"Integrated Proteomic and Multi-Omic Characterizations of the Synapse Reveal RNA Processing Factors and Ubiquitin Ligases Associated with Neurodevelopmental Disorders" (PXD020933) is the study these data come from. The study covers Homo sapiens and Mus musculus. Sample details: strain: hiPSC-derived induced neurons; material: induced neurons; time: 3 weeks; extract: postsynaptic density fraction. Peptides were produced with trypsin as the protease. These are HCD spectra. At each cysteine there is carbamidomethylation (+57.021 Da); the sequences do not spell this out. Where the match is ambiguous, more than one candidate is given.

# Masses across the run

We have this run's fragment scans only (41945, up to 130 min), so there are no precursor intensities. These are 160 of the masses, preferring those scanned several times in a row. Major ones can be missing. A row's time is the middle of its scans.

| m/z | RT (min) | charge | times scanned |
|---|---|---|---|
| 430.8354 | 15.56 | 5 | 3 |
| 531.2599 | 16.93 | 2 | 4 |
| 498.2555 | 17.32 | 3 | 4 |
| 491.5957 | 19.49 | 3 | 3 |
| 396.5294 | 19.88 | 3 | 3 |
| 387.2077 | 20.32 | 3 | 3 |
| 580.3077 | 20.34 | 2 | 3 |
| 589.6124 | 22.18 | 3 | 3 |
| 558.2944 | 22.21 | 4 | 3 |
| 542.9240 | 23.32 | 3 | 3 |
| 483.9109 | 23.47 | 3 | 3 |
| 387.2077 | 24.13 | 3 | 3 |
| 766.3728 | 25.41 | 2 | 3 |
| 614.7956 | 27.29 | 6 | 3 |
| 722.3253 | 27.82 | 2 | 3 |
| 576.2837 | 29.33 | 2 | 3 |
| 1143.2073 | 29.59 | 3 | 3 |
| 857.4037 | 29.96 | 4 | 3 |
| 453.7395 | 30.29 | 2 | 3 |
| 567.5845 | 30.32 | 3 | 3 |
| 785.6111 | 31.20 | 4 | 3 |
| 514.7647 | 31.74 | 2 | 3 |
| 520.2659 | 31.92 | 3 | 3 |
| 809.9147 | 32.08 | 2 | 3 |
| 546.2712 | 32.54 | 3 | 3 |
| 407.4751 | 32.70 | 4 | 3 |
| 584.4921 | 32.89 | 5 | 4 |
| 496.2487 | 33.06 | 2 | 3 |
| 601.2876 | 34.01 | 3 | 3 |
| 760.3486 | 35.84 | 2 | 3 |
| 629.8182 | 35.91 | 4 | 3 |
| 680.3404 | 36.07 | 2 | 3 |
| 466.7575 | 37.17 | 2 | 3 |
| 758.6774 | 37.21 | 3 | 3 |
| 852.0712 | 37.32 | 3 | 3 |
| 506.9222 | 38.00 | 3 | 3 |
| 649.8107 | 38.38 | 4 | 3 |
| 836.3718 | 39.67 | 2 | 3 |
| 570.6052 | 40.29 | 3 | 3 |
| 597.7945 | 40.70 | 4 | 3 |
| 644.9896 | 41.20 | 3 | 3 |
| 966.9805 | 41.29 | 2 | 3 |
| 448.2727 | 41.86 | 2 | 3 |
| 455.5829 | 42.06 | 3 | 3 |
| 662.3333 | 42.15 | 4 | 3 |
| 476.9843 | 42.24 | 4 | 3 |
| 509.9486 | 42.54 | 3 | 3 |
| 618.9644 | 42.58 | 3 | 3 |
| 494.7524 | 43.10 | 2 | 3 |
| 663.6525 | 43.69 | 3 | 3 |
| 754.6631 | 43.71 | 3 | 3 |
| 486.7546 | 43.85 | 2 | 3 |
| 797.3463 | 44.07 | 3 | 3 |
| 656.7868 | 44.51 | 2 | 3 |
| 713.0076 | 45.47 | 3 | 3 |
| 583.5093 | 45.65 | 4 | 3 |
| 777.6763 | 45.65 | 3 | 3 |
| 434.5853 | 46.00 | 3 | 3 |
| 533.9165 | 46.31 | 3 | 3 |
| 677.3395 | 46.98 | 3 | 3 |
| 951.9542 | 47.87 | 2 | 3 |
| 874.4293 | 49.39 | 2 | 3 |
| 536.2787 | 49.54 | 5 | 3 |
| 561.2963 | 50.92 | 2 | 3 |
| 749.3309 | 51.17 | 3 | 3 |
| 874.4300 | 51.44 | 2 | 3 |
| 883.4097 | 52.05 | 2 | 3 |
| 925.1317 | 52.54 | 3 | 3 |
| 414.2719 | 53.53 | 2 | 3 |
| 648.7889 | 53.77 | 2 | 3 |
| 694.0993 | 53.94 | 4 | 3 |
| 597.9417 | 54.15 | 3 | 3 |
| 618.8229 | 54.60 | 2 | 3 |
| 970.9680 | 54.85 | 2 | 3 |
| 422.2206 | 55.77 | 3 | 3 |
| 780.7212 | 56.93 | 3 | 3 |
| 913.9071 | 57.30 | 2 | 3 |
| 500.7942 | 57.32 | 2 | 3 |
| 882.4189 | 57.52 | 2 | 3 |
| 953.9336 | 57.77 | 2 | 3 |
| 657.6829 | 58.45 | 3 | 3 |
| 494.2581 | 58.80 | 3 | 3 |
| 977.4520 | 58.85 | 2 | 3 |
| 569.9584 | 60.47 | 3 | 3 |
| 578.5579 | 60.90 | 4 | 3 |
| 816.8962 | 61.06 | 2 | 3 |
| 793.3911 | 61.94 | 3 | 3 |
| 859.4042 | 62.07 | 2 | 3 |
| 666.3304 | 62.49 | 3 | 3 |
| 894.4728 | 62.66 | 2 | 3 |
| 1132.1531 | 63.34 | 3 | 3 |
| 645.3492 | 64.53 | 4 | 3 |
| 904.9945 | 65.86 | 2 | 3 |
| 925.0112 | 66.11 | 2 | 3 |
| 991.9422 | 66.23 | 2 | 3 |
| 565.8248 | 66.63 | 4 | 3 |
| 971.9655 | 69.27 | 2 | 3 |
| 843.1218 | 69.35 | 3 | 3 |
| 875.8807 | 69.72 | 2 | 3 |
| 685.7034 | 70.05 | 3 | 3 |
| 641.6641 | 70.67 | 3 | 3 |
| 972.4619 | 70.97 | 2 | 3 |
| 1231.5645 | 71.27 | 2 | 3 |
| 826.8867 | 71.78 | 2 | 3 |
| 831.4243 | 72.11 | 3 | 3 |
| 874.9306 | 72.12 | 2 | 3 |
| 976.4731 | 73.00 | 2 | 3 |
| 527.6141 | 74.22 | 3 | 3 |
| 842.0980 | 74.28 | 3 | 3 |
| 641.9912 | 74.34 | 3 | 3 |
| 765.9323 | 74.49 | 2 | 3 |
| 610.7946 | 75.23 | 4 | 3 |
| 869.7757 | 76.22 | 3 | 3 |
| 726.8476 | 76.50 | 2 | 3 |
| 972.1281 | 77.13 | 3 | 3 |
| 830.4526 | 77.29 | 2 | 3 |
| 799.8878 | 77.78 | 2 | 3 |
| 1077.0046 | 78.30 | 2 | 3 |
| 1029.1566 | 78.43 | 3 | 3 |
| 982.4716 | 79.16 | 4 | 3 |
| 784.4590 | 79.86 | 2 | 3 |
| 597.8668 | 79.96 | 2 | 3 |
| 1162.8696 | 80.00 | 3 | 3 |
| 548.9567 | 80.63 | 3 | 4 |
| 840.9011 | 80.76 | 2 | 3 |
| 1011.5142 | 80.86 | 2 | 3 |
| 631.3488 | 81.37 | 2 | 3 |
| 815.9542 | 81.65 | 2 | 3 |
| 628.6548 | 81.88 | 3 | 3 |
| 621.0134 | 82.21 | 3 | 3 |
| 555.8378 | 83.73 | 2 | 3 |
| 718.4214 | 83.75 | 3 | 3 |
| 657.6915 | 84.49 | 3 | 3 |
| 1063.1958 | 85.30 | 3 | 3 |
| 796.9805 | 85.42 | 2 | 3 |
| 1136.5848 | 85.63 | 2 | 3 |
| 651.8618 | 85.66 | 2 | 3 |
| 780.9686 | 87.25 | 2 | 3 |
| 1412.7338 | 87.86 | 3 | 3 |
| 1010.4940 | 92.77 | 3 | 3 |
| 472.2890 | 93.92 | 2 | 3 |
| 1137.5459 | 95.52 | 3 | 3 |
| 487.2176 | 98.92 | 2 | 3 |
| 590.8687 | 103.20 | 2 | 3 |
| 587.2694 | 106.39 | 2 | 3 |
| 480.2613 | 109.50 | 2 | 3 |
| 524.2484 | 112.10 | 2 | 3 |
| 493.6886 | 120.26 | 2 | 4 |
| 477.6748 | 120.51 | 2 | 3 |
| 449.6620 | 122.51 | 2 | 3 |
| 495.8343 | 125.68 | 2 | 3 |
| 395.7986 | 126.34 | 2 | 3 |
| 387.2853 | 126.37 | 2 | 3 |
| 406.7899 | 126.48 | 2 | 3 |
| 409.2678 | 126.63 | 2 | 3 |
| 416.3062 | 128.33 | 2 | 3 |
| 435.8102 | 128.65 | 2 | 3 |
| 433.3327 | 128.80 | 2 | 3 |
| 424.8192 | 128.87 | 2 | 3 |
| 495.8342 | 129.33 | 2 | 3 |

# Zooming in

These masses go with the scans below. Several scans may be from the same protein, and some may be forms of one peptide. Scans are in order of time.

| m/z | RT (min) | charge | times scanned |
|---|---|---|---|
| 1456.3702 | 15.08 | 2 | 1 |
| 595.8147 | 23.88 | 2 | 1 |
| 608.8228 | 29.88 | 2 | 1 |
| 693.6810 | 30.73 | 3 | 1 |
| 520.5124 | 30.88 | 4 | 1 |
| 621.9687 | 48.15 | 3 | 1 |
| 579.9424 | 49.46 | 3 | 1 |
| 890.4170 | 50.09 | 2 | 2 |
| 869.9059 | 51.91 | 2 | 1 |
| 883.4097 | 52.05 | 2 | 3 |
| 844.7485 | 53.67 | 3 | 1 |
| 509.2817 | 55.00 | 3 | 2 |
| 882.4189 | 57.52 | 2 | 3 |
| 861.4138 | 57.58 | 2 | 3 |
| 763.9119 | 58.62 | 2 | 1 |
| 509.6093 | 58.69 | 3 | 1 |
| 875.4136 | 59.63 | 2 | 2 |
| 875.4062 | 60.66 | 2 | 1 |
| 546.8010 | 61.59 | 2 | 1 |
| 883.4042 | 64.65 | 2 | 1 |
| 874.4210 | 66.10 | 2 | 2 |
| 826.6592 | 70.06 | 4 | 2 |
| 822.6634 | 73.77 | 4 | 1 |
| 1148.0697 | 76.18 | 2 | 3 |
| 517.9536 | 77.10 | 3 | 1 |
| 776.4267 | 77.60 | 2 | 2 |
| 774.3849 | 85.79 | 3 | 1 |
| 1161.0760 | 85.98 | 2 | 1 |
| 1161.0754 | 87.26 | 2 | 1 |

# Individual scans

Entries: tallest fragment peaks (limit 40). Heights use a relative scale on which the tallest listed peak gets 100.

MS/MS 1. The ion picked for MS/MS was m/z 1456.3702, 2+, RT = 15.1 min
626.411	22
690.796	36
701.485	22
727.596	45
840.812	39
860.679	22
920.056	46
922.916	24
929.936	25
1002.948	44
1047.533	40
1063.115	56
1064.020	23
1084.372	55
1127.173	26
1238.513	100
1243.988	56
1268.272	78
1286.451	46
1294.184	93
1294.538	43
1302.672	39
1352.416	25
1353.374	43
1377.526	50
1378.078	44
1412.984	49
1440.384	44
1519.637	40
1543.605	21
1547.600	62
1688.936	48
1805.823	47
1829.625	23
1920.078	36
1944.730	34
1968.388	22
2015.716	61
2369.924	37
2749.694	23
Interpretation: no peptide assigned

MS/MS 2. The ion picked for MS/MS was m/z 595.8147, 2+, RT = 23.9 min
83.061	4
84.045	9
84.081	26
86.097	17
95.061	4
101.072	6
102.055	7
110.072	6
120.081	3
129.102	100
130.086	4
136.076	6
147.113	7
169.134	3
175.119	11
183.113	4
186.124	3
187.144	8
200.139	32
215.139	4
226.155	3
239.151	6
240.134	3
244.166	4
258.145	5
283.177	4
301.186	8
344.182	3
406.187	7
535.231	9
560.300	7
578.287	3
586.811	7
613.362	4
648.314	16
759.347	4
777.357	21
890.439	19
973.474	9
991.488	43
Interpretation: AKTLEIEACR, probability 99%
Protein: Neurofilament light polypeptide (NEFL, P07196)
Fragment ions: 175.119 [y1+], 406.187 [y3+], 535.231 [y4+], 648.314 [y5+], 777.357 [y6+], 890.439 [y7+], 991.488 [y8+], 560.300 [y9++], 200.139 [b2+], 301.186 [b3+], 759.347 [y6-H2O+], 973.474 [y8-H2O+], 183.113 [b2-NH3+], 283.177 [b3-H2O+], 586.811 [p-H2O++], 187.144 [int. TL-CO], 215.139 [int. TL], 344.182 [int. TLE], 84.045 [imm E-H2O], 84.081 [imm K-NH3], 86.097 [imm L/I], 102.055 [imm E]

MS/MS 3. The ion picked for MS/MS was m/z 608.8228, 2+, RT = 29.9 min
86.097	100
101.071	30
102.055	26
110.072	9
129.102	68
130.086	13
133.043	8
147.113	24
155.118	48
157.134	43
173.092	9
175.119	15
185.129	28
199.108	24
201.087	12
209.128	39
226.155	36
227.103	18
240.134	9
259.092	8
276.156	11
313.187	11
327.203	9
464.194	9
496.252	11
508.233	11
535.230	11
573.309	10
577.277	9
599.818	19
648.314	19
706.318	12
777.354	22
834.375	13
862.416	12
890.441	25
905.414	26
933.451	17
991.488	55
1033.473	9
Interpretation: (+26.02)-AKTLEIEACR, probability 45% / none of these, probability 55%
Protein: Neurofilament light polypeptide (NEFL, P07196), if the peptide is right
Fragment ions: 175.119 [y1+], 535.230 [y4+], 648.314 [y5+], 777.354 [y6+], 890.441 [y7+], 991.488 [y8+], 496.252 [y8++], 226.155 [b2+], 327.203 [b3+], 209.128 [b2-NH3+], 599.818 [p-H2O++], 173.092 [int. EA-CO], 201.087 [int. EA], 86.097 [imm L/I], 102.055 [imm E], 133.043 [imm C(cam)]

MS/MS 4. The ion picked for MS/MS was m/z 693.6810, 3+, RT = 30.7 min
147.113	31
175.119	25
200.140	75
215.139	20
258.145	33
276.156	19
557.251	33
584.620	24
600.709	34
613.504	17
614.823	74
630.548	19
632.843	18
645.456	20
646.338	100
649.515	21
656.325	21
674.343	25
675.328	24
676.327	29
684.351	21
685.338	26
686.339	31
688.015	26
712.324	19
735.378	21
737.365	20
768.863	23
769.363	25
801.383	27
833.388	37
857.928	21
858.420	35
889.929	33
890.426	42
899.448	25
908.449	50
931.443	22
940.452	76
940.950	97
Interpretation: AKTLEIEACRGM(+15.99)NEALEK, probability 90%
Protein: Neurofilament light polypeptide (NEFL, P07196)
Fragment ions: 147.113 [y1+], 276.156 [y2+], 712.324 [y12++], 768.863 [y13++], 833.388 [y14++], 889.929 [y15++], 940.452 [y16++], 200.140 [b2+], 258.145 [y2-H2O+], 686.339 [y6-NH3+], 857.928 [y15-CH4SO++], 908.449 [y16-CH4SO++], 931.443 [y16-H2O++], 801.383 [b14-H2O++], 769.363 [y13++ isotope], 890.426 [y15++ isotope], 940.950 [y16++ isotope]

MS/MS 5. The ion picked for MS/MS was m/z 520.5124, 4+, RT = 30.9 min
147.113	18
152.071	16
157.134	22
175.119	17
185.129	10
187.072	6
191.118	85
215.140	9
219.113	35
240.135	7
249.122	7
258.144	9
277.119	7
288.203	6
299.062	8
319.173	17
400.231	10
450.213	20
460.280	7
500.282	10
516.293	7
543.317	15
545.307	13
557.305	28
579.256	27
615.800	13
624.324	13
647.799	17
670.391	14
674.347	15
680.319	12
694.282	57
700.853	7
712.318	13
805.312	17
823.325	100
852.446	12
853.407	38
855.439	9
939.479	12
Interpretation: AKTLEIEACRGM(+15.99)NEALEK, probability 90%
Protein: Neurofilament light polypeptide (NEFL, P07196)
Fragment ions: 147.113 [y1+], 460.280 [y4+], 647.799 [y11++], 712.318 [y12++], 543.317 [b5+], 258.144 [y2-H2O+], 615.800 [y11-CH4SO++], 680.319 [b12-NH3++]
Likely co-fragmented peptide: AFEDEMSGR, 2+, precursor 521.22. Ions: 175.119 [y1+], 219.113 [b2+], 319.173 [y3+], 450.213 [y4+], 579.256 [y5+], 694.282 [y6+], 823.325 [y7+]

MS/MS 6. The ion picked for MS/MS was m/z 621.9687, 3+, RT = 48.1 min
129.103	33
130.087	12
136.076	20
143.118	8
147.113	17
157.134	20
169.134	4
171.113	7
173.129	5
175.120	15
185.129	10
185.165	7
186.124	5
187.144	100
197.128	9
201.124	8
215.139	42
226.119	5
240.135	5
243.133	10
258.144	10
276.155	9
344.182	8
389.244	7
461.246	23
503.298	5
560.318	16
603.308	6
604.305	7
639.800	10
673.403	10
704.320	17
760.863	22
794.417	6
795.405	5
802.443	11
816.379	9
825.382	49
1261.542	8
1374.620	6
Interpretation: TLEIEACRGMNEALEK, probability 90%
Protein: Neurofilament light polypeptide (NEFL, P07196)
Fragment ions: 147.113 [y1+], 276.155 [y2+], 639.800 [y11++], 704.320 [y12++], 760.863 [y13++], 825.382 [y14++], 215.139 [b2+], 344.182 [b3+], 129.103 [y1-H2O+], 130.087 [y1-NH3+], 258.144 [y2-H2O+], 197.128 [b2-H2O+], 187.144 [a2+], 157.134 [int. AL-CO], 185.129 [int. AL], 243.133 [int. LE]

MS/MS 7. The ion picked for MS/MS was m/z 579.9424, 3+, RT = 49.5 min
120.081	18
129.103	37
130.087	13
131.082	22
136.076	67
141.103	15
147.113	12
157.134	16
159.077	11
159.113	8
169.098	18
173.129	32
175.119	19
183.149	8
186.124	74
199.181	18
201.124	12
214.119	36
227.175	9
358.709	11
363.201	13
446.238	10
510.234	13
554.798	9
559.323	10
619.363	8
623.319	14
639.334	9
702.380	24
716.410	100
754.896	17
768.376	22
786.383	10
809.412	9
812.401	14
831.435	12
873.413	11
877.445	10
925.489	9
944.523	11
Interpretation: SAYGGLQTSSYLM(+15.99)STR, probability 90%
Protein: Neurofilament light polypeptide (NEFL, P07196)
Fragment ions: 175.119 [y1+], 363.201 [y3+], 510.234 [y4+], 623.319 [y5+], 786.383 [y6+], 873.413 [y7+], 159.077 [b2+], 446.238 [y4-CH4SO+], 559.323 [y5-CH4SO+], 768.376 [y6-H2O+], 809.412 [y7-CH4SO+], 131.082 [a2+], 136.076 [imm Y]

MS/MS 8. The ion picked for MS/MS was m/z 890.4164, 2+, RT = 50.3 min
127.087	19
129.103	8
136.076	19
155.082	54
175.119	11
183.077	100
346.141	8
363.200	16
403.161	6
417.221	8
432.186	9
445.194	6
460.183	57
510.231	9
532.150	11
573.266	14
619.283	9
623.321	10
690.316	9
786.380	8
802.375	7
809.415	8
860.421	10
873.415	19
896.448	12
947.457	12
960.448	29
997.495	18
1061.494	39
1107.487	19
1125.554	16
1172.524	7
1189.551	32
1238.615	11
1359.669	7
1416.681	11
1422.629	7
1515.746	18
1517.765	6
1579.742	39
Compared with scan 7, this peptide measures about 42.01 Da heavier. Shared peaks include that scan's y1+, y3+, y4+, y5+, y6+ and y7+.
Interpretation: (+42.01)-SAYGGLQTSSYLM(+15.99)STR, probability 55% / none of these, probability 45%
Protein: Neurofilament light polypeptide (NEFL, P07196), if the peptide is right
Fragment ions: 175.119 [y1+], 363.200 [y3+], 510.231 [y4+], 623.321 [y5+], 786.380 [y6+], 873.415 [y7+], 960.448 [y8+], 1061.494 [y9+], 1189.551 [y10+], 1359.669 [y12+], 1416.681 [y13+], 1579.742 [y14+], 809.415 [y7-CH4SO+], 896.448 [y8-CH4SO+], 997.495 [y9-CH4SO+], 1125.554 [y10-CH4SO+], 1172.524 [y10-NH3+], 1515.746 [y14-CH4SO+], 183.077 [b2-H2O+], 346.141 [b3-H2O+], 403.161 [b4-H2O+], 460.183 [b5-H2O+], 573.266 [b6-H2O+], 802.375 [b8-H2O+], 136.076 [imm Y]

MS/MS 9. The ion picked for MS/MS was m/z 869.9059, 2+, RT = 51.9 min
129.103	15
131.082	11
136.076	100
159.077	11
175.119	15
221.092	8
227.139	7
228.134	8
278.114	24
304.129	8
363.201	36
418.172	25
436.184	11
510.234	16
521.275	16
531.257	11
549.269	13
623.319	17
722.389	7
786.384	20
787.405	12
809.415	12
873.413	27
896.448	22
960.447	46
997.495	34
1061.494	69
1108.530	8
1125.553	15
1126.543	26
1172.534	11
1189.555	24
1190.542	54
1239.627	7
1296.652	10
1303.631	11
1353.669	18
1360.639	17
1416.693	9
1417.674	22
Against scan 7, this peptide measures about 0.99 Da heavier. The peaks in common include scan 7's b2+, y1+, y3+, y4+, y5+, y6+ and y7+.
Interpretation: SAYGGLQ(+0.98)TSSYLM(+15.99)STR, probability 99%
Protein: Neurofilament light polypeptide (NEFL, P07196)
Fragment ions: 175.119 [y1+], 363.201 [y3+], 510.234 [y4+], 623.319 [y5+], 786.384 [y6+], 873.413 [y7+], 960.447 [y8+], 1061.494 [y9+], 531.257 [y9++], 1190.542 [y10+], 1303.631 [y11+], 1360.639 [y12+], 1417.674 [y13+], 159.077 [b2+], 436.184 [b5+], 549.269 [b6+], 722.389 [y6-CH4SO+], 809.415 [y7-CH4SO+], 896.448 [y8-CH4SO+], 997.495 [y9-CH4SO+], 1126.543 [y10-CH4SO+], 1172.534 [y10-H2O+], 1239.627 [y11-CH4SO+], 1296.652 [y12-CH4SO+], 1353.669 [y13-CH4SO+], 304.129 [b3-H2O+], 418.172 [b5-H2O+], 131.082 [a2+], 521.275 [a6+], 221.092 [int. YG], 228.134 [int. GGL], 278.114 [int. YGG], 136.076 [imm Y]

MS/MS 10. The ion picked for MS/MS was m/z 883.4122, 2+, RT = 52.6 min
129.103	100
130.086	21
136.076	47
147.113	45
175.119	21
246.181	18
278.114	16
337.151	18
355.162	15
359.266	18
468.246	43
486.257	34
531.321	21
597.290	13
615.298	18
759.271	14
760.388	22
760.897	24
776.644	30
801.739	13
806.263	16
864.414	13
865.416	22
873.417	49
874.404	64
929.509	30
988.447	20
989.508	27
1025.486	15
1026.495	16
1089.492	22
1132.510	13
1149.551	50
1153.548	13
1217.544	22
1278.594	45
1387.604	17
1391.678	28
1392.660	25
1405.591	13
Interpretation: SAYGGLQTS(+27.99)SYLM(+15.99)STR, probability 40% / none of these, probability 60%
Protein: Neurofilament light polypeptide (NEFL, P07196), if the peptide is right
Fragment ions: 175.119 [y1+], 873.417 [y7+], 988.447 [y8+], 1089.492 [y9+], 1217.544 [y10+], 1153.548 [y10-CH4SO+], 874.404 [p-H2O++], 278.114 [int. YGG], 136.076 [imm Y]

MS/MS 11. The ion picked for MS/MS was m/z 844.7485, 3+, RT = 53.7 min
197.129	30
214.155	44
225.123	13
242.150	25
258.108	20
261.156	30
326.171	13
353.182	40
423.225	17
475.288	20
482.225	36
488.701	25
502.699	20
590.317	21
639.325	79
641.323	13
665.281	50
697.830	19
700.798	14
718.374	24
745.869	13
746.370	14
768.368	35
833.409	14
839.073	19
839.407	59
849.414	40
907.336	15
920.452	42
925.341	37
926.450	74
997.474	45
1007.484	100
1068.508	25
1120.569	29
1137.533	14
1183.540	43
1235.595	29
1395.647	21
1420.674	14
Interpretation: QLQELEDKQNADISAMQDTINK, probability 99%
Protein: Neurofilament light polypeptide (NEFL, P07196)
Fragment ions: 261.156 [y2+], 475.288 [y4+], 590.317 [y5+], 718.374 [y6+], 849.414 [y7+], 920.452 [y8+], 1007.484 [y9+], 1120.569 [y10+], 1235.595 [y11+], 1420.674 [y13+], 242.150 [b2+], 1137.533 [y20-NH3++], 225.123 [b2-NH3+], 353.182 [b3-NH3+], 482.225 [b4-NH3+], 1395.647 [b12-NH3+], 697.830 [b12-H2O++], 833.409 [b15-H2O++], 214.155 [a2+], 839.073 [p-NH3+++], 258.108 [int. QE]

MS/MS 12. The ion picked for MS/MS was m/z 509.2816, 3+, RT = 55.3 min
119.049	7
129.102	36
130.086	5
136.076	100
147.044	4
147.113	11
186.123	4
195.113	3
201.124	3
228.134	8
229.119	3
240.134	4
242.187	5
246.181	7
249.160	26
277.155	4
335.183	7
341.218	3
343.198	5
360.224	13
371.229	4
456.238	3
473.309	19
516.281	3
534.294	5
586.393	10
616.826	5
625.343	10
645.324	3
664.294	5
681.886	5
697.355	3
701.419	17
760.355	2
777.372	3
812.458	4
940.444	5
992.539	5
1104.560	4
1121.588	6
Interpretation: YLKEYQDLLNVK, probability 99%
Protein: Neurofilament light polypeptide (NEFL, P07196)
Fragment ions: 147.113 [y1+], 246.181 [y2+], 360.224 [y3+], 473.309 [y4+], 586.393 [y5+], 701.419 [y6+], 992.539 [y8+], 1121.588 [y9+], 625.343 [y10++], 681.886 [y11++], 277.155 [b2+], 534.294 [b4+], 697.355 [b5+], 940.444 [b7+], 129.102 [y1-H2O+], 130.086 [y1-NH3+], 343.198 [y3-NH3+], 812.458 [y7-NH3+], 1104.560 [y9-NH3+], 616.826 [y10-NH3++], 516.281 [b4-H2O+], 249.160 [a2+], 201.124 [int. DL-CO], 228.134 [int. LN], 229.119 [int. DL], 242.187 [int. LK], 341.218 [int. LLN], 371.229 [int. LKE], 136.076 [imm Y]

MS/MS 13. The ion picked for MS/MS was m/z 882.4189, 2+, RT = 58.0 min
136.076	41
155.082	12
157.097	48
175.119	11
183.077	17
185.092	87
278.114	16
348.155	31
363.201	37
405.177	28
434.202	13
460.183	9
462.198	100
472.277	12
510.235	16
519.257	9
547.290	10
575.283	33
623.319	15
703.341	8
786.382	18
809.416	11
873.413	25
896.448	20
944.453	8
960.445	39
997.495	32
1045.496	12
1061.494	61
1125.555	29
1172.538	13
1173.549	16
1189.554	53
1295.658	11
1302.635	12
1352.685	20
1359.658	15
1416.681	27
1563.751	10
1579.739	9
Compared with scan 7, the neutral mass is about 26.02 Da heavier. The peaks in common include scan 7's y1+, y3+, y4+, y5+, y6+ and y7+. Moved by the same mass: that scan's b2+ to 185.092.
Interpretation: (+26.02)-SAYGGLQTSSYLM(+15.99)STR, probability 85% / none of these, probability 15%
Protein: Neurofilament light polypeptide (NEFL, P07196)
Fragment ions: 175.119 [y1+], 363.201 [y3+], 510.235 [y4+], 623.319 [y5+], 786.382 [y6+], 873.413 [y7+], 960.445 [y8+], 1061.494 [y9+], 1189.554 [y10+], 1302.635 [y11+], 1359.658 [y12+], 1416.681 [y13+], 1579.739 [y14+], 185.092 [b2+], 348.155 [b3+], 405.177 [b4+], 462.198 [b5+], 575.283 [b6+], 703.341 [b7+], 809.416 [y7-CH4SO+], 896.448 [y8-CH4SO+], 997.495 [y9-CH4SO+], 1125.555 [y10-CH4SO+], 1295.658 [y12-CH4SO+], 1352.685 [y13-CH4SO+], 157.097 [a2+], 434.202 [a5+], 547.290 [a6+], 278.114 [int. YGG], 136.076 [imm Y]

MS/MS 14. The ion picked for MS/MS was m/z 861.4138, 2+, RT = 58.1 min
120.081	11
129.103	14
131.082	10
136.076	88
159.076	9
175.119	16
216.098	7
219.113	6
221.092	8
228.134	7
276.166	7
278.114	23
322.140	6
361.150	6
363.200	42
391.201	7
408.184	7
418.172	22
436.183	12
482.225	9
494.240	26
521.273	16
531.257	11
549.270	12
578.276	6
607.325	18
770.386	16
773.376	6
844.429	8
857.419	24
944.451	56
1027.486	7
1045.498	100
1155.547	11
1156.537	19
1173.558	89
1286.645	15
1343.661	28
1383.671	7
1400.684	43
Compared with scan 7, the neutral mass is about 15.99 Da lighter. The peaks in common include scan 7's b2+, y1+ and y3+. Shifted by that mass: scan 7's y4+ to 494.240, y5+ to 607.325, y6+ to 770.386, y7+ to 857.419.
Interpretation: SAYGGLQTSSYLMSTR, probability 99%
Protein: Neurofilament light polypeptide (NEFL, P07196)
Fragment ions: 175.119 [y1+], 276.166 [y2+], 363.200 [y3+], 494.240 [y4+], 607.325 [y5+], 770.386 [y6+], 857.419 [y7+], 944.451 [y8+], 1045.498 [y9+], 1173.558 [y10+], 1286.645 [y11+], 1343.661 [y12+], 1400.684 [y13+], 159.076 [b2+], 322.140 [b3+], 436.183 [b5+], 549.270 [b6+], 1027.486 [y9-H2O+], 1155.547 [y10-H2O+], 1156.537 [y10-NH3+], 578.276 [y10-H2O++], 773.376 [y14-H2O++], 361.150 [b4-H2O+], 418.172 [b5-H2O+], 531.257 [b6-H2O+], 131.082 [a2+], 521.273 [a6+], 221.092 [int. YG], 228.134 [int. GGL], 278.114 [int. YGG], 136.076 [imm Y]

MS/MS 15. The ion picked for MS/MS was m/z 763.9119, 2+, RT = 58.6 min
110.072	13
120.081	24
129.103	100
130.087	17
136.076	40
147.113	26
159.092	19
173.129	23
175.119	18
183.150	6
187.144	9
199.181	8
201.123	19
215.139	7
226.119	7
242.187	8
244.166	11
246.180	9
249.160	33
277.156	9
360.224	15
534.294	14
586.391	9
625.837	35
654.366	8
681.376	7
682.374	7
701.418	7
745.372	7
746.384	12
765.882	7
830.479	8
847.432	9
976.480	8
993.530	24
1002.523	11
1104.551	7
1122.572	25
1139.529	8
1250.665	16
Compared with scan 12, this peptide measures about 0.99 Da heavier. Shared peaks include scan 12's b2+, b4+, y1+, y2+, y3+, y5+ and y6+. Shifted by that mass, divided by the ion's charge: scan 12's y8+ to 993.530, y9+ to 1122.572, y10++ to 625.837, y11++ to 682.374.
Interpretation: YLKEYQ(+0.98)DLLNVK, probability 98%
Protein: Neurofilament light polypeptide (NEFL, P07196)
Fragment ions: 147.113 [y1+], 246.180 [y2+], 360.224 [y3+], 586.391 [y5+], 701.418 [y6+], 993.530 [y8+], 1122.572 [y9+], 1250.665 [y10+], 625.837 [y10++], 682.374 [y11++], 277.156 [b2+], 534.294 [b4+], 129.103 [y1-H2O+], 130.087 [y1-NH3+], 1104.551 [y9-H2O+], 249.160 [a2+], 242.187 [int. LK], 136.076 [imm Y]

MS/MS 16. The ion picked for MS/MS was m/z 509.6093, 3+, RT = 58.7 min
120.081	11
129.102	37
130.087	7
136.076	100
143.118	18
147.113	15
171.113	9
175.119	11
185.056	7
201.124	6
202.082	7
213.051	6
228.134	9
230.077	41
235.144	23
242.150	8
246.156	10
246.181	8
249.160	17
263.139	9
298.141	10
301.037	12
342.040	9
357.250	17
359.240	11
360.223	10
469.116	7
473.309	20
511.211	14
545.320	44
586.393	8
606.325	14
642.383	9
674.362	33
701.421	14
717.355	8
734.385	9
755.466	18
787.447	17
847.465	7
The same neutral mass as scan 15, at another charge and at about the same time. Recurring here: scan 15's y1+, y2+, y3+, y5+ and y6+.
Interpretation: YLKEYQ(+0.98)DLLNVK, probability 80% / YLKEYQDLLNVK picked at isotope +1, probability 5%
The extra dalton could be deamidation or an isotope peak.
Protein: Neurofilament light polypeptide (NEFL, P07196)
Fragment ions (top candidate): 147.113 [y1+], 246.181 [y2+], 360.223 [y3+], 473.309 [y4+], 586.393 [y5+], 701.421 [y6+], 129.102 [y1-H2O+], 130.087 [y1-NH3+], 249.160 [a2+], 136.076 [imm Y]

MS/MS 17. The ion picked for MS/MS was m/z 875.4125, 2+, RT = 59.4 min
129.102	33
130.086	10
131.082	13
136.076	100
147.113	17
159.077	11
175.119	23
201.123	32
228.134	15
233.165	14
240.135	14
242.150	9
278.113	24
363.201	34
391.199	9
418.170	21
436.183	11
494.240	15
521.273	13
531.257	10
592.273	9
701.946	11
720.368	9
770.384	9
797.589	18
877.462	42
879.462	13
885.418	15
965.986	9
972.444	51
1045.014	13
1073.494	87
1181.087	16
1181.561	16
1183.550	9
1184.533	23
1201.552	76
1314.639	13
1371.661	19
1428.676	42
Against scan 14, this peptide measures about 28.00 Da heavier. Shared peaks include scan 14's b2+, b5+, y1+, y3+, y4+ and y6+. Shifted by that mass: that scan's y7+ to 885.418, y8+ to 972.444, y9+ to 1073.494, y10+ to 1201.552, y11+ to 1314.639.
Interpretation: SAYGGLQTSS(+27.99)YLMSTR, probability 85% / none of these, probability 15%
Protein: Neurofilament light polypeptide (NEFL, P07196)
Fragment ions: 175.119 [y1+], 363.201 [y3+], 494.240 [y4+], 770.384 [y6+], 885.418 [y7+], 972.444 [y8+], 1073.494 [y9+], 1201.552 [y10+], 1314.639 [y11+], 1371.661 [y12+], 1428.676 [y13+], 159.077 [b2+], 436.183 [b5+], 1183.550 [y10-H2O+], 1184.533 [y10-NH3+], 592.273 [y10-H2O++], 418.170 [b5-H2O+], 531.257 [b6-H2O+], 131.082 [a2+], 228.134 [int. GGL], 242.150 [int. LQ], 278.113 [int. YGG], 391.199 [int. YGGL], 136.076 [imm Y]

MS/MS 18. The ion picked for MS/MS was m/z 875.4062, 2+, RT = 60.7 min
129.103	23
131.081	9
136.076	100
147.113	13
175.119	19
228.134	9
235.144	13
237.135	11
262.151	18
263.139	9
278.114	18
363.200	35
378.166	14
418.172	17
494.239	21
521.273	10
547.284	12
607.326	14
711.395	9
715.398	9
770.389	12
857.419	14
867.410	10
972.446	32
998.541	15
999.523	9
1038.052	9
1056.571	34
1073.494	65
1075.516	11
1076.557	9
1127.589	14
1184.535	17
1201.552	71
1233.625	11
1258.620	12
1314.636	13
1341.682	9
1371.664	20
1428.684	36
The same precursor as scan 17. A modification may sit on another residue here, which would move the fragments between the two sites. Recurring here: scan 17's y4+, y6+, y8+, y9+, y10+, y11+, y12+ and y13+.
Interpretation: SAYGGLQTS(+27.99)SYLMSTR, probability 85% / none of these, probability 15%
Protein: Neurofilament light polypeptide (NEFL, P07196)
Fragment ions: 175.119 [y1+], 363.200 [y3+], 494.239 [y4+], 607.326 [y5+], 770.389 [y6+], 857.419 [y7+], 972.446 [y8+], 1073.494 [y9+], 1201.552 [y10+], 1314.636 [y11+], 1371.664 [y12+], 1428.684 [y13+], 1184.535 [y10-NH3+], 418.172 [b5-H2O+], 131.081 [a2+], 228.134 [int. GGL], 278.114 [int. YGG], 136.076 [imm Y]

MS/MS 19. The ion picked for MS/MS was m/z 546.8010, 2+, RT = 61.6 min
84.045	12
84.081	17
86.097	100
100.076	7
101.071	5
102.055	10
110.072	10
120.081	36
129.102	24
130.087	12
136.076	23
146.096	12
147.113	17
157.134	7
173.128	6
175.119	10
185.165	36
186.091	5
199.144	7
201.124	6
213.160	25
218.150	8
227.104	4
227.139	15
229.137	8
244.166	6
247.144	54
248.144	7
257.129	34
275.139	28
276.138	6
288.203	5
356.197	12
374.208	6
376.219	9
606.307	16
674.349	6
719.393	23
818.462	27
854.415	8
Interpretation: (+26.02)-FTVLTESAAK, probability 75% / none of these, probability 25%
Protein: Neurofilament light polypeptide (NEFL, P07196), if the peptide is right
Fragment ions: 147.113 [y1+], 218.150 [y2+], 376.219 [y4+], 606.307 [y6+], 719.393 [y7+], 818.462 [y8+], 275.139 [b2+], 374.208 [b3+], 129.102 [y1-H2O+], 130.087 [y1-NH3+], 201.124 [y2-NH3+], 257.129 [b2-H2O+], 356.197 [b3-H2O+], 146.096 [a1+], 247.144 [a2+], 185.165 [int. VL-CO], 213.160 [int. VL], 84.045 [imm E-H2O], 84.081 [imm K-NH3], 86.097 [imm L/I], 102.055 [imm E], 120.081 [imm F]

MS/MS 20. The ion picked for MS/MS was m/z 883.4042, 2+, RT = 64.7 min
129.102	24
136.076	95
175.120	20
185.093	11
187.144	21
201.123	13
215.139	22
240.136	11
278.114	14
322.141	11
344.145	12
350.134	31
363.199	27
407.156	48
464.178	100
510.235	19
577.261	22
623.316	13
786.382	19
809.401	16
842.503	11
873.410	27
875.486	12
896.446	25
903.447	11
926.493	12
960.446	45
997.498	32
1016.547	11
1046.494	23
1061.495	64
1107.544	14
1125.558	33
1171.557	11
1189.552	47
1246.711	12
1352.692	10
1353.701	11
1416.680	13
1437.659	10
Against scan 17, this peptide measures about 15.98 Da heavier. Shared peaks include scan 17's y1+ and y3+. Moved by the same mass: that scan's y4+ to 510.235, y6+ to 786.382.
Interpretation: (+27.99)-SAYGGLQTSSYLM(+15.99)STR, probability 85% / none of these, probability 15%
Protein: Neurofilament light polypeptide (NEFL, P07196)
Fragment ions: 175.120 [y1+], 363.199 [y3+], 510.235 [y4+], 623.316 [y5+], 786.382 [y6+], 873.410 [y7+], 960.446 [y8+], 1061.495 [y9+], 1189.552 [y10+], 1416.680 [y13+], 350.134 [b3+], 407.156 [b4+], 464.178 [b5+], 577.261 [b6+], 896.446 [y8-CH4SO+], 997.498 [y9-CH4SO+], 1125.558 [y10-CH4SO+], 322.141 [a3+], 278.114 [int. YGG], 136.076 [imm Y]

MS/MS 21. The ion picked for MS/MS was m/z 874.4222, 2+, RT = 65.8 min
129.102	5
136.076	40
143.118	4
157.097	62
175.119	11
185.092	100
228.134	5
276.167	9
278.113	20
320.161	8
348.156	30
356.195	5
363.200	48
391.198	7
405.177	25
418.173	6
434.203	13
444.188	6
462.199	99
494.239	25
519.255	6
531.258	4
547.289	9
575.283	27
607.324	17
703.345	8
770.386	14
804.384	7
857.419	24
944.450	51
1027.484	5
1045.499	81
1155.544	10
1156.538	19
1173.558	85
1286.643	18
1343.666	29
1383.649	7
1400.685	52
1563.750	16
Relative to scan 13, this peptide measures about 15.99 Da lighter. The peaks in common include that scan's b2+, b3+, b4+, b5+, b6+, b7+, y1+ and y3+. Shifted by that mass: scan 13's y4+ to 494.239, y5+ to 607.324, y6+ to 770.386, y7+ to 857.419, y8+ to 944.450.
Interpretation: (+26.02)-SAYGGLQTSSYLMSTR, probability 85% / none of these, probability 15%
Protein: Neurofilament light polypeptide (NEFL, P07196)
Fragment ions: 175.119 [y1+], 276.167 [y2+], 363.200 [y3+], 494.239 [y4+], 607.324 [y5+], 770.386 [y6+], 857.419 [y7+], 944.450 [y8+], 1045.499 [y9+], 1173.558 [y10+], 1286.643 [y11+], 1343.666 [y12+], 1400.685 [y13+], 1563.750 [y14+], 185.092 [b2+], 348.156 [b3+], 405.177 [b4+], 462.199 [b5+], 575.283 [b6+], 703.345 [b7+], 804.384 [b8+], 1027.484 [y9-H2O+], 1155.544 [y10-H2O+], 1156.538 [y10-NH3+], 1383.649 [y13-NH3+], 444.188 [b5-H2O+], 157.097 [a2+], 320.161 [a3+], 434.203 [a5+], 547.289 [a6+], 228.134 [int. GGL], 278.113 [int. YGG], 356.195 [int. GGLQ], 391.198 [int. YGGL], 136.076 [imm Y]

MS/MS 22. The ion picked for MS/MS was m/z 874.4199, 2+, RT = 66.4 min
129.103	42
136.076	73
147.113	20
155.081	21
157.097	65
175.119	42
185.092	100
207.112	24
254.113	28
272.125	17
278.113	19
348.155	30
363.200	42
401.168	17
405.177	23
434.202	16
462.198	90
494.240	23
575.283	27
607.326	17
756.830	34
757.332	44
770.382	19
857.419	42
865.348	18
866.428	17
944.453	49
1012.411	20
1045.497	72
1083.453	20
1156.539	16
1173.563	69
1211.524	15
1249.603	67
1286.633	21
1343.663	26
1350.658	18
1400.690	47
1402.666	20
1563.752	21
The same precursor as scan 21. The peaks in common include that scan's y7+, y8+, y9+, y10+, y11+, y12+, y13+ and y14+.
Interpretation: (+26.02)-SAYGGLQTSSYLMSTR, probability 85% / none of these, probability 15%
Protein: Neurofilament light polypeptide (NEFL, P07196)
Fragment ions: 175.119 [y1+], 363.200 [y3+], 494.240 [y4+], 607.326 [y5+], 770.382 [y6+], 857.419 [y7+], 944.453 [y8+], 1045.497 [y9+], 1173.563 [y10+], 1286.633 [y11+], 1343.663 [y12+], 1400.690 [y13+], 1563.752 [y14+], 185.092 [b2+], 348.155 [b3+], 405.177 [b4+], 462.198 [b5+], 575.283 [b6+], 1156.539 [y10-NH3+], 157.097 [a2+], 434.202 [a5+], 278.113 [int. YGG], 136.076 [imm Y]

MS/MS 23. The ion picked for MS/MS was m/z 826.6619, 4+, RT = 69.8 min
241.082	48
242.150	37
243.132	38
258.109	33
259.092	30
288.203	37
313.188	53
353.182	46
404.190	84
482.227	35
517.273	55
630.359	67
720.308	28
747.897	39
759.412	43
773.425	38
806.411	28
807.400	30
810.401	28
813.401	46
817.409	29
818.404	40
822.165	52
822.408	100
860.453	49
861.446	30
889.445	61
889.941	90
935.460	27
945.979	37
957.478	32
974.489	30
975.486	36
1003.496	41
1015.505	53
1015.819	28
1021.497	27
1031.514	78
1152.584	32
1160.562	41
Interpretation: QLQELEDKQNADISAM(+15.99)QDTINKLENELR picked at isotope +1, probability 55% / QLQELEDKQN(+0.98)ADISAM(+15.99)QDTINKLENELR, probability 15% / Q(+0.98)LQELEDKQNADISAM(+15.99)QDTINKLENELR, probability 10% / QLQELEDKQ(+0.98)NADISAM(+15.99)QDTINKLENELR, probability 5% / none of these, probability 15%
Protein: Neurofilament light polypeptide (NEFL, P07196)
Fragment ions (top candidate): 288.203 [y2+], 773.425 [y6+], 810.401 [y13++], 889.445 [y15++], 945.979 [y16++], 1003.496 [y17++], 935.460 [y24+++], 242.150 [b2+], 353.182 [b3-NH3+], 482.227 [b4-NH3+], 822.165 [p-NH3++++], 889.941 [y15++ isotope]

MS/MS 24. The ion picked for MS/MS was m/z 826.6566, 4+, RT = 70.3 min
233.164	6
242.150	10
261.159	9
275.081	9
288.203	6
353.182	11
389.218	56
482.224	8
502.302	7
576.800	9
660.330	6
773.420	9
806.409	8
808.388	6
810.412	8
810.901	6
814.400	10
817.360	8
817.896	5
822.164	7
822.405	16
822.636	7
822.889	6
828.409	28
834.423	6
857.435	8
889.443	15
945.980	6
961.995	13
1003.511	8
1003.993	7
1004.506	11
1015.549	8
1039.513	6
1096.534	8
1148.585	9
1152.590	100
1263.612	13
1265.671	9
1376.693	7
Interpretation: QLQELEDKQN(+0.98)ADISAM(+15.99)QDTINKLENELR, probability 50% / QLQELEDKQ(+0.98)NADISAM(+15.99)QDTINKLENELR, probability 5% / none of these, probability 45%
The peaks do not settle the modification site.
Protein: Neurofilament light polypeptide (NEFL, P07196), if the peptide is right
Fragment ions (top candidate): 288.203 [y2+], 660.330 [y5+], 773.420 [y6+], 1015.549 [y8+], 810.412 [y13++], 889.443 [y15++], 945.980 [y16++], 1003.511 [y17++], 1096.534 [y19++], 242.150 [b2+], 353.182 [b3-NH3+], 482.224 [b4-NH3+], 822.164 [p-H2O++++], 822.405 [p-NH3++++]

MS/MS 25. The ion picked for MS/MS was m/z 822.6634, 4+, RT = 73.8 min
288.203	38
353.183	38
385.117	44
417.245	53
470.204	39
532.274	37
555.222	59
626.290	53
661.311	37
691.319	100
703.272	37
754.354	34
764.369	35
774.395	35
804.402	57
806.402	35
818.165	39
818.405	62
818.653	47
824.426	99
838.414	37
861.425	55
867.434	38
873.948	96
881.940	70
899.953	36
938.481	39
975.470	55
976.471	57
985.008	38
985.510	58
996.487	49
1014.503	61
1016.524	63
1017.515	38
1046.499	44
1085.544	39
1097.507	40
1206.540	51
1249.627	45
Interpretation: QLQELEDKQNADISAMQDTINKLEN(+0.98)ELR, probability 90%
Protein: Neurofilament light polypeptide (NEFL, P07196)
Fragment ions: 288.203 [y2+], 417.245 [y3+], 532.274 [y4+], 661.311 [y5+], 774.395 [y6+], 1016.524 [y8+], 838.414 [y14++], 881.940 [y15++], 938.481 [y16++], 353.183 [b3-NH3+], 818.165 [p-H2O++++], 818.405 [p-NH3++++], 818.653 [p-NH3++++ isotope]

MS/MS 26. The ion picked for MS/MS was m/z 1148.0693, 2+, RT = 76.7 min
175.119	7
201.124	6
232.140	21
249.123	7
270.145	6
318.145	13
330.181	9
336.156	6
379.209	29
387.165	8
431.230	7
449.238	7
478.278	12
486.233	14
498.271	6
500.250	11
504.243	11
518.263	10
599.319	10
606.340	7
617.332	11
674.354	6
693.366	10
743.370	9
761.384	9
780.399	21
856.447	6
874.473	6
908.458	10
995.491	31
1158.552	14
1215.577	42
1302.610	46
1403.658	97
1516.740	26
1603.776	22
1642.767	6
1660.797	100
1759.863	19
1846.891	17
Interpretation: LSFTSVGSITSGYSQSSQVFGR, probability 99%
Protein: Neurofilament light polypeptide (NEFL, P07196)
Fragment ions: 175.119 [y1+], 232.140 [y2+], 379.209 [y3+], 478.278 [y4+], 606.340 [y5+], 693.366 [y6+], 780.399 [y7+], 908.458 [y8+], 995.491 [y9+], 1158.552 [y10+], 1215.577 [y11+], 1302.610 [y12+], 1403.658 [y13+], 1516.740 [y14+], 1603.776 [y15+], 1660.797 [y16+], 1759.863 [y17+], 1846.891 [y18+], 201.124 [b2+], 449.238 [b4+], 330.181 [b3-H2O+], 431.230 [b4-H2O+], 518.263 [b5-H2O+], 617.332 [b6-H2O+], 674.354 [b7-H2O+], 761.384 [b8-H2O+], 874.473 [b9-H2O+], 249.123 [int. FT], 318.145 [int. SFT-H2O], 336.156 [int. SFT]

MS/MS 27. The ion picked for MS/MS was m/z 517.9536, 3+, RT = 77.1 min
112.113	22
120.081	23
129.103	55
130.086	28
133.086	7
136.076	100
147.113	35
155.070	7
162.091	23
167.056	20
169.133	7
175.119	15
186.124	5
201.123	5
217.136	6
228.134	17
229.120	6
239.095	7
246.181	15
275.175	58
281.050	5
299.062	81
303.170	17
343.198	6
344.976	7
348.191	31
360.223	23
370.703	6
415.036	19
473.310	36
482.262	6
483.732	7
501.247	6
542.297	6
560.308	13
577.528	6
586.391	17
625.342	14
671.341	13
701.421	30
Relative to scan 12, the neutral mass is about 26.02 Da heavier. Recurring here: that scan's y1+, y2+, y3+, y4+, y5+, y6+ and y10++. Shifted by that mass: scan 12's b2+ to 303.170, b4+ to 560.308.
Interpretation: (+26.02)-YLKEYQDLLNVK, probability 85% / none of these, probability 15%
Protein: Neurofilament light polypeptide (NEFL, P07196)
Fragment ions: 147.113 [y1+], 246.181 [y2+], 360.223 [y3+], 473.310 [y4+], 586.391 [y5+], 701.421 [y6+], 625.342 [y10++], 303.170 [b2+], 560.308 [b4+], 483.732 [b7++], 129.103 [y1-H2O+], 130.086 [y1-NH3+], 343.198 [y3-NH3+], 542.297 [b4-H2O+], 162.091 [a1+], 275.175 [a2+], 201.123 [int. DL-CO], 228.134 [int. LN], 229.120 [int. DL], 136.076 [imm Y]

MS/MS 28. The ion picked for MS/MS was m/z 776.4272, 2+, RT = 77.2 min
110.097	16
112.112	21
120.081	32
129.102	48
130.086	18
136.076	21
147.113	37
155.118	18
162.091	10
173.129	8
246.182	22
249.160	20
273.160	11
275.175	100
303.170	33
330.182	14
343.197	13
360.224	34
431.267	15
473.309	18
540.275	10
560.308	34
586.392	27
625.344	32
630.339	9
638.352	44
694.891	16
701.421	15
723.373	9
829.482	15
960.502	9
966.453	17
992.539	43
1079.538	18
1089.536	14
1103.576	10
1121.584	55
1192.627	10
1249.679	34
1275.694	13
Same neutral mass as scan 27, in a different charge state and at about the same time. Shared peaks include scan 27's b4+, y1+, y2+, y3+, y4+, y5+, y6+ and y10++.
Interpretation: (+26.02)-YLKEYQDLLNVK, probability 70% / none of these, probability 30%
Protein: Neurofilament light polypeptide (NEFL, P07196), if the peptide is right
Fragment ions: 147.113 [y1+], 246.182 [y2+], 360.224 [y3+], 473.309 [y4+], 586.392 [y5+], 701.421 [y6+], 829.482 [y7+], 992.539 [y8+], 1121.584 [y9+], 1249.679 [y10+], 625.344 [y10++], 303.170 [b2+], 431.267 [b3+], 560.308 [b4+], 723.373 [b5+], 966.453 [b7+], 1079.538 [b8+], 540.275 [b8++], 1192.627 [b9+], 129.102 [y1-H2O+], 130.086 [y1-NH3+], 343.197 [y3-NH3+], 1103.576 [y9-H2O+], 162.091 [a1+], 275.175 [a2+], 136.076 [imm Y]

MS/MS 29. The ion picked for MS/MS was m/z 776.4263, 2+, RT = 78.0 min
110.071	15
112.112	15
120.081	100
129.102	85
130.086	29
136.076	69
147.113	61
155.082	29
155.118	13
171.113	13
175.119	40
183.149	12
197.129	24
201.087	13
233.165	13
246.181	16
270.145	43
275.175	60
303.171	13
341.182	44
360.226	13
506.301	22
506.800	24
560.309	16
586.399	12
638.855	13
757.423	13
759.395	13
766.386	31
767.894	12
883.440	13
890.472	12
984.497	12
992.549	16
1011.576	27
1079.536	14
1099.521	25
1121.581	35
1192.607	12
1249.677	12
The same neutral mass as scan 27, at another charge. The peaks in common include that scan's b2+, b4+, y1+, y2+, y3+ and y5+.
Interpretation: (+26.02)-YLKEYQDLLNVK, probability 85% / none of these, probability 15%
Protein: Neurofilament light polypeptide (NEFL, P07196)
Fragment ions: 147.113 [y1+], 246.181 [y2+], 360.226 [y3+], 586.399 [y5+], 992.549 [y8+], 1121.581 [y9+], 1249.677 [y10+], 303.171 [b2+], 560.309 [b4+], 1079.536 [b8+], 1192.607 [b9+], 129.102 [y1-H2O+], 130.086 [y1-NH3+], 275.175 [a2+], 136.076 [imm Y]

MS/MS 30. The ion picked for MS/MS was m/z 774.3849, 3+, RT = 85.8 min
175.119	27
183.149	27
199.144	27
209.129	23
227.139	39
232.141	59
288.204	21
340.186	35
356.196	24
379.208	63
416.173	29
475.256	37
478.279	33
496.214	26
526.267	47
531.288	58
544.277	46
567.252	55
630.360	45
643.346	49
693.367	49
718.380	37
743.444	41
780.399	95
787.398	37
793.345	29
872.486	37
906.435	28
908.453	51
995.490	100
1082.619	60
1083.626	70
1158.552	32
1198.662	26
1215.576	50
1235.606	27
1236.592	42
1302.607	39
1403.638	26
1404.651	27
Compared with scan 26, this peptide measures about 26.01 Da heavier. Recurring here: scan 26's y4+, y6+, y7+, y8+, y9+, y10+, y11+ and y12+. Shifted by that mass: that scan's b2+ to 227.139, b4+ to 475.256.
Interpretation: (+26.02)-LSFTSVGSITSGYSQSSQVFGR, probability 90%
Protein: Neurofilament light polypeptide (NEFL, P07196)
Fragment ions: 175.119 [y1+], 232.141 [y2+], 379.208 [y3+], 478.279 [y4+], 693.367 [y6+], 780.399 [y7+], 908.453 [y8+], 995.490 [y9+], 1158.552 [y10+], 1215.576 [y11+], 1302.607 [y12+], 227.139 [b2+], 475.256 [b4+], 718.380 [b7+], 209.129 [b2-H2O+], 356.196 [b3-H2O+], 544.277 [b5-H2O+], 643.346 [b6-H2O+], 787.398 [b8-H2O+], 199.144 [a2+]

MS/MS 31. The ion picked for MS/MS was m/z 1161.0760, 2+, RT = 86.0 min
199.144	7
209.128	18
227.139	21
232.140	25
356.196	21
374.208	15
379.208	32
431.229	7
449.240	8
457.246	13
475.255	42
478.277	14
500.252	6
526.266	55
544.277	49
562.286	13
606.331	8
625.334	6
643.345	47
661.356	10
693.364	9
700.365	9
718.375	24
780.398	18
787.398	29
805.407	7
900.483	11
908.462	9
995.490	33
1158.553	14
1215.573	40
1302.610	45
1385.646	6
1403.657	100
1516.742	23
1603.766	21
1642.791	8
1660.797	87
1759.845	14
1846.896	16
Same neutral mass as scan 30, in a different charge state and at about the same time. Recurring here: scan 30's y4+, y6+, y7+, y8+, y9+, y10+, y11+ and y12+.
Interpretation: (+26.02)-LSFTSVGSITSGYSQSSQVFGR, probability 90%
Protein: Neurofilament light polypeptide (NEFL, P07196)
Fragment ions: 232.140 [y2+], 379.208 [y3+], 478.277 [y4+], 606.331 [y5+], 693.364 [y6+], 780.398 [y7+], 908.462 [y8+], 995.490 [y9+], 1158.553 [y10+], 1215.573 [y11+], 1302.610 [y12+], 1403.657 [y13+], 1516.742 [y14+], 1603.766 [y15+], 1660.797 [y16+], 1759.845 [y17+], 1846.896 [y18+], 227.139 [b2+], 374.208 [b3+], 475.255 [b4+], 562.286 [b5+], 661.356 [b6+], 718.375 [b7+], 805.407 [b8+], 1385.646 [y13-H2O+], 1642.791 [y16-H2O+], 209.128 [b2-H2O+], 356.196 [b3-H2O+], 457.246 [b4-H2O+], 544.277 [b5-H2O+], 643.345 [b6-H2O+], 700.365 [b7-H2O+], 787.398 [b8-H2O+], 900.483 [b9-H2O+], 199.144 [a2+]

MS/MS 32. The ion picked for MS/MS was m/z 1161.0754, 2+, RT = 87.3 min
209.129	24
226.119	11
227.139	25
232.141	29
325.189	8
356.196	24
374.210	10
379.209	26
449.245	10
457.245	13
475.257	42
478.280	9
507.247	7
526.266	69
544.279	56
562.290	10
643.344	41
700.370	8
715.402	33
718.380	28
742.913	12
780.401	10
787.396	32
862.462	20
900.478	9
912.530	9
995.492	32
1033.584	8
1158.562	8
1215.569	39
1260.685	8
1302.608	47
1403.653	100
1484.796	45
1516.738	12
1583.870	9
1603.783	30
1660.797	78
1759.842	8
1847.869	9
The same precursor as scan 31. The peaks in common include that scan's y10+, y11+, y12+, y13+, y14+, y15+, y16+ and y17+.
Interpretation: (+26.02)-LSFTSVGSITSGYSQSSQVFGR, probability 90%
Protein: Neurofilament light polypeptide (NEFL, P07196)
Fragment ions: 232.141 [y2+], 379.209 [y3+], 478.280 [y4+], 780.401 [y7+], 995.492 [y9+], 1158.562 [y10+], 1215.569 [y11+], 1302.608 [y12+], 1403.653 [y13+], 1516.738 [y14+], 1603.783 [y15+], 1660.797 [y16+], 1759.842 [y17+], 227.139 [b2+], 374.210 [b3+], 475.257 [b4+], 562.290 [b5+], 718.380 [b7+], 209.129 [b2-H2O+], 356.196 [b3-H2O+], 457.245 [b4-H2O+], 544.279 [b5-H2O+], 643.344 [b6-H2O+], 700.370 [b7-H2O+], 787.396 [b8-H2O+], 900.478 [b9-H2O+]

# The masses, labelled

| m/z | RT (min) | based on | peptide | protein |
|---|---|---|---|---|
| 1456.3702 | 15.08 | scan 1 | unknown | - |
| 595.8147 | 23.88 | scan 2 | AKTLEIEACR | NEFL |
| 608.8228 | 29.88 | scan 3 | (+26.02)-AKTLEIEACR (only a guess) | NEFL, if the peptide is right |
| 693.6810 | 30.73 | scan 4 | AKTLEIEACRGM(+15.99)NEALEK | NEFL |
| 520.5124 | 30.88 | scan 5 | AKTLEIEACRGM(+15.99)NEALEK | NEFL |
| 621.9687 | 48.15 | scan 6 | TLEIEACRGMNEALEK | NEFL |
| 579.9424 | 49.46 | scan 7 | SAYGGLQTSSYLM(+15.99)STR | NEFL |
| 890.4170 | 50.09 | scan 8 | (+42.01)-SAYGGLQTSSYLM(+15.99)STR (uncertain) | NEFL, if the peptide is right |
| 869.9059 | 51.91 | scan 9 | SAYGGLQ(+0.98)TSSYLM(+15.99)STR | NEFL |
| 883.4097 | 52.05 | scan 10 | SAYGGLQTS(+27.99)SYLM(+15.99)STR (only a guess) | NEFL, if the peptide is right |
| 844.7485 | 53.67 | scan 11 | QLQELEDKQNADISAMQDTINK | NEFL |
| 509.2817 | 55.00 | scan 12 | YLKEYQDLLNVK | NEFL |
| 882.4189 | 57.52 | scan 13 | (+26.02)-SAYGGLQTSSYLM(+15.99)STR | NEFL |
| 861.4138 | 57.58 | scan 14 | SAYGGLQTSSYLMSTR | NEFL |
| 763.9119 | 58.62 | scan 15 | YLKEYQ(+0.98)DLLNVK | NEFL |
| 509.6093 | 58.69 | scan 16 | YLKEYQ(+0.98)DLLNVK (uncertain) | NEFL |
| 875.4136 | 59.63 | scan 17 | SAYGGLQTSS(+27.99)YLMSTR | NEFL |
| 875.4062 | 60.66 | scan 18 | SAYGGLQTS(+27.99)SYLMSTR | NEFL |
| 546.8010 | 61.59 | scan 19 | (+26.02)-FTVLTESAAK (uncertain) | NEFL, if the peptide is right |
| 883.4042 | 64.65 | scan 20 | (+27.99)-SAYGGLQTSSYLM(+15.99)STR | NEFL |
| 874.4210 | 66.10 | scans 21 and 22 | (+26.02)-SAYGGLQTSSYLMSTR | NEFL |
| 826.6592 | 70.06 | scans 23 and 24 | QLQELEDKQNADISAM(+15.99)QDTINKLENELR picked at isotope +1 (modification uncertain) | NEFL |
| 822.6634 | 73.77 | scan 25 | QLQELEDKQNADISAMQDTINKLEN(+0.98)ELR | NEFL |
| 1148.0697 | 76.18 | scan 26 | LSFTSVGSITSGYSQSSQVFGR | NEFL |
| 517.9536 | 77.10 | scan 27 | (+26.02)-YLKEYQDLLNVK | NEFL |
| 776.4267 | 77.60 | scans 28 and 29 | (+26.02)-YLKEYQDLLNVK | NEFL |
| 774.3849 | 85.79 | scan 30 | (+26.02)-LSFTSVGSITSGYSQSSQVFGR | NEFL |
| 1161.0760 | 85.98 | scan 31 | (+26.02)-LSFTSVGSITSGYSQSSQVFGR | NEFL |
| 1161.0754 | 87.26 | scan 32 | (+26.02)-LSFTSVGSITSGYSQSSQVFGR | NEFL |

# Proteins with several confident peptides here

- Scans 2, 4, 5, 6, 7, 9, 11, 12, 13, 14, 15, 16, 17, 18, 20, 21, 22, 23, 25, 26, 27, 29, 30, 31 and 32: 8 peptides of Neurofilament light polypeptide (NEFL, P07196). These scans cover residues 314-359, 368-379 and 400-437 of its 543 residues. Scans 3, 8, 10, 19, 24 and 28 may belong here too.